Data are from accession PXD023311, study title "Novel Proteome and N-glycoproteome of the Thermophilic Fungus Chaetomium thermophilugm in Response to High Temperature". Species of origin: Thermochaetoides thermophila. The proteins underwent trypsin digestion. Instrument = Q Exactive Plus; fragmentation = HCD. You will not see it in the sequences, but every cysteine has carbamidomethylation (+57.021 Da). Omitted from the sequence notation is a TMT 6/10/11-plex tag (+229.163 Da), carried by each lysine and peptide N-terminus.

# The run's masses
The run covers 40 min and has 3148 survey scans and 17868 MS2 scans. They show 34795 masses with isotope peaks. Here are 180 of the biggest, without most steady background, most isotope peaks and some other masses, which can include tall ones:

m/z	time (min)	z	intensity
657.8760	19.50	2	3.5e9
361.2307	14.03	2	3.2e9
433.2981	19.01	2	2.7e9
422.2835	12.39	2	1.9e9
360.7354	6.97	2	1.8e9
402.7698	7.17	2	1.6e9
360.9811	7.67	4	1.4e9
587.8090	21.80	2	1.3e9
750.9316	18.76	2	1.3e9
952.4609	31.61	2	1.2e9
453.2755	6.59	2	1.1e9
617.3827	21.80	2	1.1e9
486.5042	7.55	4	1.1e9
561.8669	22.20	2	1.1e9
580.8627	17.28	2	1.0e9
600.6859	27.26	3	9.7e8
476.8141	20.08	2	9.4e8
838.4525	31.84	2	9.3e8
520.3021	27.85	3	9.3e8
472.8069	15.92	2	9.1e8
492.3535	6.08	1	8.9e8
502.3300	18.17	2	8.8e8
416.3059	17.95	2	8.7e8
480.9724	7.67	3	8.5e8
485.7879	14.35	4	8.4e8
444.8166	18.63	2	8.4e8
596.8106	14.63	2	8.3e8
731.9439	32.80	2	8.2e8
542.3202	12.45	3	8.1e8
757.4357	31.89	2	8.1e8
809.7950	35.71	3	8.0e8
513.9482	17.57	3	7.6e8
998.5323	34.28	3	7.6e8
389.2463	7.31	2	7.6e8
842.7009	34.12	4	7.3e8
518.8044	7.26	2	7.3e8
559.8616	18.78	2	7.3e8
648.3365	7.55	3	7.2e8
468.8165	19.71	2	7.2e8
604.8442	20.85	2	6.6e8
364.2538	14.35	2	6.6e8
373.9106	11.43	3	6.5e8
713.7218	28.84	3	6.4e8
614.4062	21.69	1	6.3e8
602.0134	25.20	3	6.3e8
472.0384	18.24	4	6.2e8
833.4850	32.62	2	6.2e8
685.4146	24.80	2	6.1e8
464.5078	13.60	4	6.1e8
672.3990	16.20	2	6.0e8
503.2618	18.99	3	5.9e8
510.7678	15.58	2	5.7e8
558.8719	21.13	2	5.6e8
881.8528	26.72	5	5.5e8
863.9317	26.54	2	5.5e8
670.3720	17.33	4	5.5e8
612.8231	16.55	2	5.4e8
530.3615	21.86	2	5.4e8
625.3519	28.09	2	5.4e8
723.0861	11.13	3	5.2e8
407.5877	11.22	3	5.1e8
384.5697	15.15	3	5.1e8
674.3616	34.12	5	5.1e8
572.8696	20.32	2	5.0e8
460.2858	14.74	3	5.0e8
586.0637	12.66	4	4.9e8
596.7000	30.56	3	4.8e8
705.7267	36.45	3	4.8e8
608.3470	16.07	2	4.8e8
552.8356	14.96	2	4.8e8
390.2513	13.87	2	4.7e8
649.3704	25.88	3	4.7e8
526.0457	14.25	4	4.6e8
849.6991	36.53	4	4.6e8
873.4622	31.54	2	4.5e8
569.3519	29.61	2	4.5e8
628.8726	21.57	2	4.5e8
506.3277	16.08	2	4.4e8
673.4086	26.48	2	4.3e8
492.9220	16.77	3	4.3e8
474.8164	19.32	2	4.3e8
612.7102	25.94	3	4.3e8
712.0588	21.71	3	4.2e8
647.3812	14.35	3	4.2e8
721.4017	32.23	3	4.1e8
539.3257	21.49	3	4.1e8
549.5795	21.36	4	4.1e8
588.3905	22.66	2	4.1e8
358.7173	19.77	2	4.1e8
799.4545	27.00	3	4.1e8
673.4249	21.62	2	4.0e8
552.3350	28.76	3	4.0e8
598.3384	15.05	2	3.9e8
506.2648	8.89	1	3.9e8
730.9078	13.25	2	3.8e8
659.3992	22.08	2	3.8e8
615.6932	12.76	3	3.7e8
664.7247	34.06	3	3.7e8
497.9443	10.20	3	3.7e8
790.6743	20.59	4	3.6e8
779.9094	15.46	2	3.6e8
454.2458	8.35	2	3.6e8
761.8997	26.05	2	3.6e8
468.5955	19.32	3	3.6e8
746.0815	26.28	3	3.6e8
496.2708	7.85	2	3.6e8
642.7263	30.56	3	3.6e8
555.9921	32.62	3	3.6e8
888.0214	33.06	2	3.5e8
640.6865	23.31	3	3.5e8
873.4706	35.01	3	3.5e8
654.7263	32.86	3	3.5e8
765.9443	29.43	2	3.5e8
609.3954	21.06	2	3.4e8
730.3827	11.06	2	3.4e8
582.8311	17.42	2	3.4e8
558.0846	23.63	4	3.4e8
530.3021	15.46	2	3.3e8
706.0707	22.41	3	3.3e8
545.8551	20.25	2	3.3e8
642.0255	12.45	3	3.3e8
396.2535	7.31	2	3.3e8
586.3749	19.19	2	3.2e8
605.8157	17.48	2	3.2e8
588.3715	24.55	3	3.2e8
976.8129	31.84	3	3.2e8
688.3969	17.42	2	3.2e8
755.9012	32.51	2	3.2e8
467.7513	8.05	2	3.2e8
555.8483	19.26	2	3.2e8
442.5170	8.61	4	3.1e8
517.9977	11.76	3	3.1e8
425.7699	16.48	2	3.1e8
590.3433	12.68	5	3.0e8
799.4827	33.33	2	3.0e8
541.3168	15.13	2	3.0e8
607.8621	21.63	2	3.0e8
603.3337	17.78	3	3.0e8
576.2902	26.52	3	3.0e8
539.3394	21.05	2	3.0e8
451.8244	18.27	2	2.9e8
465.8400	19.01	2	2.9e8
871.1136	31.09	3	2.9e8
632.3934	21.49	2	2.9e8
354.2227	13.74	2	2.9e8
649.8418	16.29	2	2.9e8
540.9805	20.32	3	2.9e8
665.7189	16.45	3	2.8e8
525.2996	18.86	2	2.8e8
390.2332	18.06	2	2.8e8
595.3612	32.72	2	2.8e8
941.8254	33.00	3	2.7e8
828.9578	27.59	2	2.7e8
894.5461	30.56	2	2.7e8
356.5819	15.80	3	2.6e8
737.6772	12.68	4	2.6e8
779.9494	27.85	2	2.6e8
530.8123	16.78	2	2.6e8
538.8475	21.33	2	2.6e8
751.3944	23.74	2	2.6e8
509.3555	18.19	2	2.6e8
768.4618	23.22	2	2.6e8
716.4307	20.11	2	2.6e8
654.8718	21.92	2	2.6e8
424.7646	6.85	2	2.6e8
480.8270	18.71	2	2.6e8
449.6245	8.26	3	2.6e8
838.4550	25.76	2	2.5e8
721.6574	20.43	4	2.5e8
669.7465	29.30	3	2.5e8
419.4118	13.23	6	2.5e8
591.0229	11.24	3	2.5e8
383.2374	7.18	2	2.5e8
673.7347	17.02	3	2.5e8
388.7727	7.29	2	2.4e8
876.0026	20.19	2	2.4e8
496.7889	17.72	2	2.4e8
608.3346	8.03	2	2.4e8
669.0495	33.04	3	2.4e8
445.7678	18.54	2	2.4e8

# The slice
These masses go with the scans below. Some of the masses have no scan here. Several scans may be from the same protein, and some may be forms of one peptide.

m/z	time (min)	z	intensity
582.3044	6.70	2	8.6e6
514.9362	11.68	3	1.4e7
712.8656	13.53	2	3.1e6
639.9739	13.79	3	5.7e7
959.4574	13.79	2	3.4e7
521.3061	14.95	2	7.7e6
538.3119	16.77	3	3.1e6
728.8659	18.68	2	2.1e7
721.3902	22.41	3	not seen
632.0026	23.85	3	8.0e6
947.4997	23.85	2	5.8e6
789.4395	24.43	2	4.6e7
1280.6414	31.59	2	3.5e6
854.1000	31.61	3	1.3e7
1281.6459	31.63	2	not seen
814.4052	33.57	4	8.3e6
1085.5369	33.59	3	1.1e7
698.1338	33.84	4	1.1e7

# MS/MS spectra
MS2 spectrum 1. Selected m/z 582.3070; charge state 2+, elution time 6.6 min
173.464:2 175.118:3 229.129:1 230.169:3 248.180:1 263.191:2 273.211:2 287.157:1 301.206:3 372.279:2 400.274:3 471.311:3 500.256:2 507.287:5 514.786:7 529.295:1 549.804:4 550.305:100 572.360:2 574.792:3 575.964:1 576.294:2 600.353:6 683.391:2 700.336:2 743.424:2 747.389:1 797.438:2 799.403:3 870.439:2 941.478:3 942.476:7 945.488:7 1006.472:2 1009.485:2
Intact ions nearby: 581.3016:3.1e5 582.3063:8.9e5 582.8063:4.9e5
Peak labels:
| m/z | ion |
|---|---|
| 175.12 | y1 |
| 301.21 | b1 |
| 400.27 | b2 |
| 471.31 | b3 |
| 600.35 | b4 |
| 747.39 | b5 |
| 500.26 | y4-CH4SO |
| 700.34 | y6-CH4SO |
| 799.40 | y7-CH4SO |
| 683.39 | b5-CH4SO |
| 273.21 | a1 |
| 372.28 | a2 |
| 572.36 | a4 |
| 550.31 | p-CH4SO²⁺ |
| 230.17 | cleaved tag |
Candidates, best first:
1. AVAEM(ox)NQR	fairly confident
Source protein: Polyadenylate-binding protein (CTHT_0042990, G0SAP2, Chaetomium thermophilum)

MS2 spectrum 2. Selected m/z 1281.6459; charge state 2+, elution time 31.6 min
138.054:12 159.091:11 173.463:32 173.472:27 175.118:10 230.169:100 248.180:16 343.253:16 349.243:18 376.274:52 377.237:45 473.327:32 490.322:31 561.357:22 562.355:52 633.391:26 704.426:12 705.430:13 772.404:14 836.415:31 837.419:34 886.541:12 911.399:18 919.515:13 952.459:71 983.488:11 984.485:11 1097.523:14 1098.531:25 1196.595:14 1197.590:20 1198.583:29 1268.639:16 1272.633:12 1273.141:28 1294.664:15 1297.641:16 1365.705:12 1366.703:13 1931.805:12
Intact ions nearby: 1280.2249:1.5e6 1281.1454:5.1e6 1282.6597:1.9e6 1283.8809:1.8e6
Peak labels:
| m/z | ion |
|---|---|
| 376.27 | y1 |
| 562.36 | y2 |
| 633.39 | y3 |
| 704.43 | y4 |
| 919.52 | y6 |
| 377.24 | b1 |
| 490.32 | b2 |
| 561.36 | b3 |
| 836.42 | b5 |
| 983.49 | b6 |
| 1097.52 | b7 |
| 1196.60 | b8 |
| 349.24 | a1 |
| 159.09 | imm. W |
| 230.17 | cleaved tag |
| 705.43 | y4 iso1 |
| 837.42 | b5 iso1 |
| 984.49 | b6 iso1 |
| 1098.53 | b7 iso1 |
| 1197.59 | b8 iso1 |
| 1198.58 | b8 iso2 |
Candidates, best first:
1. FIACDFNVASSEANTAAWK isolated at M+2	confident
Source protein: AB hydrolase-1 domain-containing protein (CTHT_0007740, G0RYS6, Chaetomium thermophilum)

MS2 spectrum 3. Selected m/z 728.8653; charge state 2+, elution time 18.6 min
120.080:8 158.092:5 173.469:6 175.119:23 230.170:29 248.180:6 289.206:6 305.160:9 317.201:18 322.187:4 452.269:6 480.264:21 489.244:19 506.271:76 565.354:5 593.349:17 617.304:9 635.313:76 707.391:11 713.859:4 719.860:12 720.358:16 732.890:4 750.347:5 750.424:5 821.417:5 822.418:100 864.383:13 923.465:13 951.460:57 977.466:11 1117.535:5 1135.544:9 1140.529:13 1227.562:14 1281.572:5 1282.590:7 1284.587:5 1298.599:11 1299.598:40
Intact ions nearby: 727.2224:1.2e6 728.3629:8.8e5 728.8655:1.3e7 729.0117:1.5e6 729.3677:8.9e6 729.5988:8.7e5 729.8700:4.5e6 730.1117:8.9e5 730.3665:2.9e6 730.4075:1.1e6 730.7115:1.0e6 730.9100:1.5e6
Peak labels:
| m/z | ion |
|---|---|
| 175.12 | y1 |
| 322.19 | y2 |
| 506.27 | y4 |
| 635.31 | y5 |
| 750.35 | y6 |
| 864.38 | y7 |
| 977.47 | y8 |
| 1140.53 | y9 |
| 317.20 | b1 |
| 480.26 | b2 |
| 593.35 | b3 |
| 707.39 | b4 |
| 822.42 | b5 |
| 951.46 | b6 |
| 1135.54 | b8 |
| 158.09 | y1-NH3 |
| 305.16 | y2-NH3 |
| 617.30 | y5-H2O |
| 1117.54 | b8-H2O |
| 289.21 | a1 |
| 452.27 | a2 |
| 565.35 | a3 |
| 923.47 | a6 |
| 719.86 | p-H2O²⁺ |
| 720.36 | p-NH3²⁺ |
| 120.08 | imm. F |
| 230.17 | cleaved tag |
Candidates, best first:
1. SYINDEPSFR	confident
Source protein: Transaldolase (CTHT_0013420, G0S1F6, Chaetomium thermophilum)

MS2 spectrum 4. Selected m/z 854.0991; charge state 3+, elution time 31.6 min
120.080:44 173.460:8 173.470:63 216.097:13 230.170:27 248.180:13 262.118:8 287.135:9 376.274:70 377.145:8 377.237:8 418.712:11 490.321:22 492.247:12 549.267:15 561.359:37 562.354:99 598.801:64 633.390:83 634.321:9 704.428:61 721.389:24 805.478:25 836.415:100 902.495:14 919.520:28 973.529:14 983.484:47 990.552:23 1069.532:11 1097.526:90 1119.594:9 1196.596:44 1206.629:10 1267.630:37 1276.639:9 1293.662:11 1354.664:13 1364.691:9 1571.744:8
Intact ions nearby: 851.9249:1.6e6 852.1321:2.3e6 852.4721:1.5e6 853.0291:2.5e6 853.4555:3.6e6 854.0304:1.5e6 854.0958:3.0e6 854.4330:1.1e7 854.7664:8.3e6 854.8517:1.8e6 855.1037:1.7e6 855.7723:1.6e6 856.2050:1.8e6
Peak labels:
| m/z | ion |
|---|---|
| 376.27 | y1 |
| 562.35 | y2 |
| 633.39 | y3 |
| 704.43 | y4 |
| 805.48 | y5 |
| 919.52 | y6 |
| 990.55 | y7 |
| 1119.59 | y8 |
| 1206.63 | y9 |
| 1293.66 | y10 |
| 1364.69 | y11 |
| 377.24 | b1 |
| 490.32 | b2 |
| 561.36 | b3 |
| 721.39 | b4 |
| 836.42 | b5 |
| 983.48 | b6 |
| 1097.53 | b7 |
| 1196.60 | b8 |
| 1267.63 | b9 |
| 1354.66 | b10 |
| 902.50 | y6-NH3 |
| 973.53 | y7-NH3 |
| 1276.64 | y10-NH3 |
| 1069.53 | a7 |
| 216.10 | int(NT) |
| 262.12 | int(FN) |
| 287.14 | int(ANT) |
| 377.15 | int(DFN) |
| 120.08 | imm. F |
| 230.17 | cleaved tag |
Candidates, best first:
1. FIACDFNVASSEANTAAWK	confident
Source protein: AB hydrolase-1 domain-containing protein (CTHT_0007740, G0RYS6, Chaetomium thermophilum)

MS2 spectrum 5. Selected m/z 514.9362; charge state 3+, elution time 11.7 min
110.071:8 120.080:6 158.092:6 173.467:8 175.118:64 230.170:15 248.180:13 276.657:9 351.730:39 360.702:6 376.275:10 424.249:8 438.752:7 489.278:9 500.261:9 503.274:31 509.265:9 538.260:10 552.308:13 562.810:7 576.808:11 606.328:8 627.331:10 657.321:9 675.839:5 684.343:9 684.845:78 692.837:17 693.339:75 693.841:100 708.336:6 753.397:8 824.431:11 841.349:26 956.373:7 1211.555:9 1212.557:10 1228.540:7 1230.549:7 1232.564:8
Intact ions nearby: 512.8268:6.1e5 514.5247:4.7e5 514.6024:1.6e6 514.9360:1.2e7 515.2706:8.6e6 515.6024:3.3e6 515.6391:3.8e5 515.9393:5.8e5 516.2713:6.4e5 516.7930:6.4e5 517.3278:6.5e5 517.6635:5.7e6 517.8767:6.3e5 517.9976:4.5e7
Peak labels:
| m/z | ion |
|---|---|
| 175.12 | y1 |
| 841.35 | y7 |
| 956.37 | y8 |
| 351.73 | b2²⁺ |
| 627.33 | b7²⁺ |
| 684.85 | b8²⁺ |
| 158.09 | y1-NH3 |
| 675.84 | b8-H2O²⁺ |
| 509.27 | p-NH3³⁺ |
| 230.17 | cleaved tag |
Candidates, best first:
1. KDM(ox)GSYPDR	tentative
Source protein: Uncharacterized protein (CTHT_0066100, G0SGF1, Chaetomium thermophilum), if the peptide is right

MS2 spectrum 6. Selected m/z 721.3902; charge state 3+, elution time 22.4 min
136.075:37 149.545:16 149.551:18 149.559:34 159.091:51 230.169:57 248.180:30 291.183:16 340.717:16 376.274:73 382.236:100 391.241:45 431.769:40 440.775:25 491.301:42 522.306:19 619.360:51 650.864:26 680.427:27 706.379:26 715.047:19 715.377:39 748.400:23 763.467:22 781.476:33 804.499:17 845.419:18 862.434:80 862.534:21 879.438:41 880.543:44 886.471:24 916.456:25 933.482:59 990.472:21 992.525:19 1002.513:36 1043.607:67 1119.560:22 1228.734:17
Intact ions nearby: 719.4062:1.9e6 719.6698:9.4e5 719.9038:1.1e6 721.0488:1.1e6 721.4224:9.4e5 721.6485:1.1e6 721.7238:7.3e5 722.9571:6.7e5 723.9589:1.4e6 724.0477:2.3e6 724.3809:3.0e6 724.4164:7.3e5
Peak labels:
| m/z | ion |
|---|---|
| 376.27 | y1 |
| 491.30 | y2 |
| 619.36 | y3 |
| 748.40 | y4 |
| 933.48 | y6 |
| 1119.56 | y7 |
| 291.18 | b3²⁺ |
| 680.43 | b4 |
| 340.72 | b4²⁺ |
| 781.48 | b5 |
| 391.24 | b5²⁺ |
| 880.54 | b6 |
| 440.78 | b6²⁺ |
| 1043.61 | b7 |
| 522.31 | b7²⁺ |
| 650.86 | b9²⁺ |
| 845.42 | y5-NH3 |
| 916.46 | y6-NH3 |
| 763.47 | b5-H2O |
| 382.24 | b5-H2O²⁺ |
| 862.53 | b6-H2O |
| 431.77 | b6-H2O²⁺ |
| 136.08 | imm. Y |
| 159.09 | imm. W |
| 230.17 | cleaved tag |
Candidates, best first:
1. LHTVTVYWANEQDK	confident
Source protein: Large ribosomal subunit protein mL67 (CTHT_0022730, G0S4G5, Chaetomium thermophilum)

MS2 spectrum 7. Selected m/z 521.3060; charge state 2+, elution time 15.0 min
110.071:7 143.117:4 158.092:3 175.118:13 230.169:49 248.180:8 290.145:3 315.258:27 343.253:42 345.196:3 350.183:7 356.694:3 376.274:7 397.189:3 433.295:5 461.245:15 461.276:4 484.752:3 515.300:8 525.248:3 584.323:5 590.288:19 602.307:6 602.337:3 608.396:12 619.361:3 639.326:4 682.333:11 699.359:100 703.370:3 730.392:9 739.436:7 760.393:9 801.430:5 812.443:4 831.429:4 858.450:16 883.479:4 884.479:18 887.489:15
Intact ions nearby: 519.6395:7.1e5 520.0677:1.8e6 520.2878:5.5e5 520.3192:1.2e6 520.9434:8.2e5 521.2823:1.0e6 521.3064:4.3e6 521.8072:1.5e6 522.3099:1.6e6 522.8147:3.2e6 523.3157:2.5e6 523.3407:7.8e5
Peak labels:
| m/z | ion |
|---|---|
| 175.12 | y1 |
| 602.31 | y5 |
| 699.36 | y6 |
| 350.18 | y6²⁺ |
| 343.25 | b1 |
| 608.40 | b4 |
| 739.44 | b5 |
| 158.09 | y1-NH3 |
| 682.33 | y6-NH3 |
| 315.26 | a1 |
| 397.19 | int(PPAM) |
| 525.25 | int(PPAMQ) |
| 230.17 | cleaved tag |
Candidates, best first:
1. IPPAMQR	confident
Source protein: Putative bhlh/zip transcription factor (CTHT_0009920, G0S0G3, Chaetomium thermophilum)

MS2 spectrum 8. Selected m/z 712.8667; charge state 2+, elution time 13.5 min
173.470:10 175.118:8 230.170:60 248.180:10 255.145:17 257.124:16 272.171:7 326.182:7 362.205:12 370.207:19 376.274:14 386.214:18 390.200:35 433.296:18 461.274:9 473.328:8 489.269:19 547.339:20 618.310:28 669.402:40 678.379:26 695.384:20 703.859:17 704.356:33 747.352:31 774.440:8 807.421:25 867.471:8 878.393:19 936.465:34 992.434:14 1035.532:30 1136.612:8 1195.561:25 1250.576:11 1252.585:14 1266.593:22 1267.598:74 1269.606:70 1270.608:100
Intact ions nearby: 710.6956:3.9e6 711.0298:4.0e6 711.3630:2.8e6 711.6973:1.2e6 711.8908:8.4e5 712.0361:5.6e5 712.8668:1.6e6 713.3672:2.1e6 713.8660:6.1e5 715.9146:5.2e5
Peak labels:
| m/z | ion |
|---|---|
| 376.27 | y1 |
| 433.30 | y2 |
| 547.34 | y3 |
| 678.38 | y4 |
| 807.42 | y5 |
| 936.47 | y6 |
| 1035.53 | y7 |
| 390.20 | b1 |
| 489.27 | b2 |
| 618.31 | b3 |
| 747.35 | b4 |
| 878.39 | b5 |
| 992.43 | b6 |
| 362.21 | a1 |
| 461.27 | a2 |
| 703.86 | p-H2O²⁺ |
| 704.36 | p-NH3²⁺ |
| 230.17 | cleaved tag |
Candidates, best first:
1. CVEEMNGK	confident
Source protein: Polyadenylate-binding protein (CTHT_0042990, G0SAP2, Chaetomium thermophilum)

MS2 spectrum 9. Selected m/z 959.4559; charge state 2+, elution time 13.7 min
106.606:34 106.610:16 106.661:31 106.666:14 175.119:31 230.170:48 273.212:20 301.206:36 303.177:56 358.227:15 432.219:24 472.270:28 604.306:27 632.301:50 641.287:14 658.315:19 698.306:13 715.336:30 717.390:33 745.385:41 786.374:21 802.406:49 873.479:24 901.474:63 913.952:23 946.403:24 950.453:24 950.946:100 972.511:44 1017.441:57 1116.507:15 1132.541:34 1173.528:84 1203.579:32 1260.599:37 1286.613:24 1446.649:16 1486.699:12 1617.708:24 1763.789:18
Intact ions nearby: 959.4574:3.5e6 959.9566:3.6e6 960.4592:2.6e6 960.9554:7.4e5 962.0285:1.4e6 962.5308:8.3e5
Peak labels:
| m/z | ion |
|---|---|
| 175.12 | y1 |
| 303.18 | y2 |
| 432.22 | y3 |
| 658.32 | y5 |
| 715.34 | y6 |
| 786.37 | y7 |
| 946.40 | y8 |
| 1017.44 | y9 |
| 1116.51 | y10 |
| 1173.53 | y11 |
| 1286.61 | y12 |
| 1446.65 | y13 |
| 1617.71 | y15 |
| 301.21 | b1 |
| 358.23 | b2 |
| 472.27 | b3 |
| 632.30 | b4 |
| 745.39 | b5 |
| 802.41 | b6 |
| 901.47 | b7 |
| 972.51 | b8 |
| 1132.54 | b9 |
| 1203.58 | b10 |
| 1260.60 | b11 |
| 1486.70 | b13 |
| 641.29 | y5-NH3 |
| 698.31 | y6-NH3 |
| 273.21 | a1 |
| 604.31 | a4 |
| 717.39 | a5 |
| 873.48 | a7 |
| 950.45 | p-H2O²⁺ |
| 950.95 | p-NH3²⁺ |
| 230.17 | cleaved tag |
Candidates, best first:
1. AGNCIGVACAGPEEQR	confident
Source protein: Probable beta-glucosidase btgE (CTHT_0059730, G0SEU4, Chaetomium thermophilum)

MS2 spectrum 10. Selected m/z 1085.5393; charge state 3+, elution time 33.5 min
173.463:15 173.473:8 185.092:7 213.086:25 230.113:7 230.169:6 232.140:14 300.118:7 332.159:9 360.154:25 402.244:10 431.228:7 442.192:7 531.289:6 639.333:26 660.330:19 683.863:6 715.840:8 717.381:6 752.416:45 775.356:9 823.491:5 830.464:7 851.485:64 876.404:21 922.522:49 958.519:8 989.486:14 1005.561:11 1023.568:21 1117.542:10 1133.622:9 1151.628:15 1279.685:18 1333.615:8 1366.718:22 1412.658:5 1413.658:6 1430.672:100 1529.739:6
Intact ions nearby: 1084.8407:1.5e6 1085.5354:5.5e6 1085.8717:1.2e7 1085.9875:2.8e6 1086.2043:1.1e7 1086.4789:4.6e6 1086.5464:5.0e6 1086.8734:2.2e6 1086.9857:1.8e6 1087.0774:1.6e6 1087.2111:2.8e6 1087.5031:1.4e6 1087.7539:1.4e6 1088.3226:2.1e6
Peak labels:
| m/z | ion |
|---|---|
| 232.14 | y2 |
| 402.24 | y4 |
| 531.29 | y5 |
| 660.33 | y6 |
| 775.36 | y7 |
| 876.40 | y8 |
| 989.49 | y9 |
| 1117.54 | y10 |
| 1333.62 | y12 |
| 1430.67 | y13 |
| 715.84 | y13²⁺ |
| 1529.74 | y14 |
| 639.33 | b3 |
| 752.42 | b4 |
| 851.49 | b5 |
| 922.52 | b6 |
| 1023.57 | b7 |
| 1151.63 | b8 |
| 1279.69 | b9 |
| 1366.72 | b10 |
| 1412.66 | y13-H2O |
| 1413.66 | y13-NH3 |
| 1005.56 | b7-H2O |
| 1133.62 | b8-H2O |
| 823.49 | a5 |
| 185.09 | int(SP) |
| 213.09 | int(PD) |
| 230.11 | int(TQ) |
| 300.12 | int(SPD) |
| 360.15 | int(PDF) |
| 431.23 | int(FVPS) |
| 442.19 | int(PSEQ) |
| 230.17 | cleaved tag |
Candidates, best first:
1. FFDLVATQQSPDFVPSEQLTDEEAVGR	confident
Source protein: AB hydrolase-1 domain-containing protein (CTHT_0007740, G0RYS6, Chaetomium thermophilum)

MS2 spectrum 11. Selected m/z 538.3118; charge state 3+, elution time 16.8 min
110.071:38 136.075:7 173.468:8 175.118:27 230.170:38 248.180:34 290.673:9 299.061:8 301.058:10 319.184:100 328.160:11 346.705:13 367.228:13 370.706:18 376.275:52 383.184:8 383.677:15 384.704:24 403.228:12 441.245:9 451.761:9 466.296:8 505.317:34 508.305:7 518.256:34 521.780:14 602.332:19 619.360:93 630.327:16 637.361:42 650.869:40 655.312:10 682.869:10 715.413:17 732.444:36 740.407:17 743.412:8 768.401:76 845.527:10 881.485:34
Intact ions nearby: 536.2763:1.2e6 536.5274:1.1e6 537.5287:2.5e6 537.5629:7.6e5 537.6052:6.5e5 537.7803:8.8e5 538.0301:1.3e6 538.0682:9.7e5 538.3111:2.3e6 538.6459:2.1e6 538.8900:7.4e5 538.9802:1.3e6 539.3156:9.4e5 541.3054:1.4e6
Peak labels:
| m/z | ion |
|---|---|
| 376.28 | y1 |
| 505.32 | y2 |
| 619.36 | y3 |
| 732.44 | y4 |
| 845.53 | y5 |
| 367.23 | b1 |
| 466.30 | b2 |
| 290.67 | b3²⁺ |
| 637.36 | b4 |
| 319.18 | b4²⁺ |
| 768.40 | b5 |
| 384.70 | b5²⁺ |
| 881.49 | b6 |
| 441.25 | b6²⁺ |
| 602.33 | y3-NH3 |
| 715.41 | y4-NH3 |
| 740.41 | a5 |
| 110.07 | imm. H |
| 230.17 | cleaved tag |
Candidates, best first:
1. HVNGMLLNEK	confident
Source protein: Polyadenylate-binding protein (CTHT_0042990, G0SAP2, Chaetomium thermophilum)

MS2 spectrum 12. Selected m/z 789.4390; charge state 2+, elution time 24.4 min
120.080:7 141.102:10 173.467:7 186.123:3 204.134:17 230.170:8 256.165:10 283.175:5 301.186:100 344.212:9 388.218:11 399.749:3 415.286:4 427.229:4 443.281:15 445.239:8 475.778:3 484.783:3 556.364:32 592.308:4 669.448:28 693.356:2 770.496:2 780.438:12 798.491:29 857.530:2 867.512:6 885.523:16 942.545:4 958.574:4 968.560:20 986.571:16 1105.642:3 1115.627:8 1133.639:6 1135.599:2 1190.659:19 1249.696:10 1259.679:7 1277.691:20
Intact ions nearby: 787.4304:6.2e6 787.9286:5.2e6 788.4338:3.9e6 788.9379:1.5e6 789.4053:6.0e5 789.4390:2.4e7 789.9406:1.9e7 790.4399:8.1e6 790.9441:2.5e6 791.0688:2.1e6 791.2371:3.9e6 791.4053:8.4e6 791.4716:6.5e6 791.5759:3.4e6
Peak labels: no assignments
Candidates, best first: unassigned

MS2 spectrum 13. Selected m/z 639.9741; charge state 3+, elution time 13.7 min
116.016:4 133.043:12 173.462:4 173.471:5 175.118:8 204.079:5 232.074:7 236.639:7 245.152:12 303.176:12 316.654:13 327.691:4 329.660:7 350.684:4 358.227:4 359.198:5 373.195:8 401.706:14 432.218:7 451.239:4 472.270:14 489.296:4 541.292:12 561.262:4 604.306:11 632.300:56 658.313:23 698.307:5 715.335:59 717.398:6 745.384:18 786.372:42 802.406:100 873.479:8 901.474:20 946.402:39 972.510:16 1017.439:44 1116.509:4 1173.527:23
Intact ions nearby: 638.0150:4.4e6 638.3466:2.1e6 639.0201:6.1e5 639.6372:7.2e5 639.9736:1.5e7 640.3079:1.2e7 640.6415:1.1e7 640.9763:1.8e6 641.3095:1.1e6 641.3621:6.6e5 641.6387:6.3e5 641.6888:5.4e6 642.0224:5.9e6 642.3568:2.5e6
Same neutral mass as scan 9, at another charge and at about the same time. Shared peaks include that scan's y3, y5, y6, y7, y8, y9, y10 and y11.
Peak labels:
| m/z | ion |
|---|---|
| 175.12 | y1 |
| 303.18 | y2 |
| 432.22 | y3 |
| 561.26 | y4 |
| 658.31 | y5 |
| 329.66 | y5²⁺ |
| 715.34 | y6 |
| 786.37 | y7 |
| 946.40 | y8 |
| 1017.44 | y9 |
| 1116.51 | y10 |
| 1173.53 | y11 |
| 358.23 | b2 |
| 472.27 | b3 |
| 632.30 | b4 |
| 745.38 | b5 |
| 802.41 | b6 |
| 901.47 | b7 |
| 972.51 | b8 |
| 698.31 | y6-NH3 |
| 604.31 | a4 |
| 873.48 | a7 |
| 204.08 | int(AC-CO) |
| 232.07 | int(AC) |
| 133.04 | imm. C(cam) |
Candidates, best first:
1. AGNCIGVACAGPEEQR	confident
Source protein: Probable beta-glucosidase btgE (CTHT_0059730, G0SEU4, Chaetomium thermophilum)

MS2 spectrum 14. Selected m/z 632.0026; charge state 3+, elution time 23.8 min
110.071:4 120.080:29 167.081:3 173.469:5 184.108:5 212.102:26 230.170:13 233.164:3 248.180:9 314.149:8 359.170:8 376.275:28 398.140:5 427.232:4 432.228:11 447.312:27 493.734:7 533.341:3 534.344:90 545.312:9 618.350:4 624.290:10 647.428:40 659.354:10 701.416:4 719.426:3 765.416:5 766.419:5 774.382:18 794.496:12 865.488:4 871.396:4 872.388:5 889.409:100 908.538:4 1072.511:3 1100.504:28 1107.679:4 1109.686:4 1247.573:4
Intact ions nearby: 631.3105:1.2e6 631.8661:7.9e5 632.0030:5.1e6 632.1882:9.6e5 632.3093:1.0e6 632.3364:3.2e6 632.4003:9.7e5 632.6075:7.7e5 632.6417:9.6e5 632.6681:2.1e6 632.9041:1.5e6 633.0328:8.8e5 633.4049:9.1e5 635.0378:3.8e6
Peak labels:
| m/z | ion |
|---|---|
| 376.28 | y1 |
| 447.31 | y2 |
| 534.34 | y3 |
| 647.43 | y4 |
| 794.50 | y5 |
| 908.54 | y6 |
| 432.23 | b2 |
| 545.31 | b3 |
| 659.35 | b4 |
| 774.38 | b5 |
| 889.41 | b6 |
| 1100.50 | b8 |
| 1247.57 | b9 |
| 871.40 | b6-H2O |
| 872.39 | b6-NH3 |
| 1072.51 | a8 |
| 184.11 | int(PN-CO) |
| 212.10 | int(PN) |
| 359.17 | int(PNF) |
| 120.08 | imm. F |
| 230.17 | cleaved tag |
Candidates, best first:
1. SDLNDDPNFLSAK	confident
Source protein: Putative bhlh/zip transcription factor (CTHT_0009920, G0S0G3, Chaetomium thermophilum)

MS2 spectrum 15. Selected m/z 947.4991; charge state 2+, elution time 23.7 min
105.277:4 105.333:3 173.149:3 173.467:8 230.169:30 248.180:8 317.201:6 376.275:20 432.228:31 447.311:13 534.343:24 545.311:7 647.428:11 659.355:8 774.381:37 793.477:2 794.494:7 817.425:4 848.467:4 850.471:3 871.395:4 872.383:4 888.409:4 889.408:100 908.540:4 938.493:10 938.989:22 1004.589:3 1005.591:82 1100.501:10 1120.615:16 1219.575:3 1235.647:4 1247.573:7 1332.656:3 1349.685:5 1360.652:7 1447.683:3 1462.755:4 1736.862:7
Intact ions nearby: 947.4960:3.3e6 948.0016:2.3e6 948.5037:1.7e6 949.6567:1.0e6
The same neutral mass as scan 14, at another charge and at about the same time. Shared peaks include that scan's b8, b9, y1, y2, y3, y4, y5 and y6.
Peak labels:
| m/z | ion |
|---|---|
| 376.28 | y1 |
| 447.31 | y2 |
| 534.34 | y3 |
| 647.43 | y4 |
| 794.49 | y5 |
| 908.54 | y6 |
| 1005.59 | y7 |
| 1120.62 | y8 |
| 1235.65 | y9 |
| 1349.69 | y10 |
| 317.20 | b1 |
| 432.23 | b2 |
| 545.31 | b3 |
| 659.36 | b4 |
| 774.38 | b5 |
| 889.41 | b6 |
| 1100.50 | b8 |
| 1247.57 | b9 |
| 1360.65 | b10 |
| 1447.68 | b11 |
| 1332.66 | y10-NH3 |
| 871.40 | b6-H2O |
| 872.38 | b6-NH3 |
| 1219.58 | a9 |
| 938.49 | p-H2O²⁺ |
| 938.99 | p-NH3²⁺ |
| 230.17 | cleaved tag |
Candidates, best first:
1. SDLNDDPNFLSAK	confident
Source protein: Putative bhlh/zip transcription factor (CTHT_0009920, G0S0G3, Chaetomium thermophilum)

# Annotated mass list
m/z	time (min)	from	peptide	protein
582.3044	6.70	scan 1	AVAEM(ox)NQR	Polyadenylate-binding protein (G0SAP2)
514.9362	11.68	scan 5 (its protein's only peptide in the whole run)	KDM(ox)GSYPDR (only a guess)	Uncharacterized protein (G0SGF1), if the peptide is right (rests on one peptide)
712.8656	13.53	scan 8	CVEEMNGK	Polyadenylate-binding protein (G0SAP2)
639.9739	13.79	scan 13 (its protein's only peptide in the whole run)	AGNCIGVACAGPEEQR	Probable beta-glucosidase btgE (G0SEU4) (rests on one peptide)
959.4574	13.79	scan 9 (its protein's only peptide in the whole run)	AGNCIGVACAGPEEQR	Probable beta-glucosidase btgE (G0SEU4) (rests on one peptide)
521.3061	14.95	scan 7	IPPAMQR	Putative bhlh/zip transcription factor (G0S0G3)
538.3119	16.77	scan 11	HVNGMLLNEK	Polyadenylate-binding protein (G0SAP2)
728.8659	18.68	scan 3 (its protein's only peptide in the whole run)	SYINDEPSFR	Transaldolase (G0S1F6) (rests on one peptide)
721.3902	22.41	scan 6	LHTVTVYWANEQDK	Large ribosomal subunit protein mL67 (G0S4G5)
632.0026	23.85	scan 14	SDLNDDPNFLSAK	Putative bhlh/zip transcription factor (G0S0G3)
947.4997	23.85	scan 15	SDLNDDPNFLSAK	Putative bhlh/zip transcription factor (G0S0G3)
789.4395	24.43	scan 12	not assigned	-
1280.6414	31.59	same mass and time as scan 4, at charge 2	FIACDFNVASSEANTAAWK	AB hydrolase-1 domain-containing protein (G0RYS6)
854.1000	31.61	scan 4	FIACDFNVASSEANTAAWK	AB hydrolase-1 domain-containing protein (G0RYS6)
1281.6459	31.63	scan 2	FIACDFNVASSEANTAAWK isolated at M+2	AB hydrolase-1 domain-containing protein (G0RYS6)
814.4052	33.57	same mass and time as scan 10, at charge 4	FFDLVATQQSPDFVPSEQLTDEEAVGR	AB hydrolase-1 domain-containing protein (G0RYS6)
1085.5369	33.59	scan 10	FFDLVATQQSPDFVPSEQLTDEEAVGR	AB hydrolase-1 domain-containing protein (G0RYS6)
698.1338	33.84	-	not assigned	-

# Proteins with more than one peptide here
- Scans 1, 8 and 11: 3 peptides of Polyadenylate-binding protein (CTHT_0042990, G0SAP2, Chaetomium thermophilum). These scans cover residues 215-224, 305-312 and 450-457 of its 777 residues.
- Scans 2, 4 and 10: 2 peptides of AB hydrolase-1 domain-containing protein (CTHT_0007740, G0RYS6, Chaetomium thermophilum). These scans cover residues 100-126 and 392-410 of its 542 residues.
- Scans 7, 14 and 15: 2 peptides of Putative bhlh/zip transcription factor (CTHT_0009920, G0S0G3, Chaetomium thermophilum). These scans cover residues 149-161 and 167-173 of its 536 residues.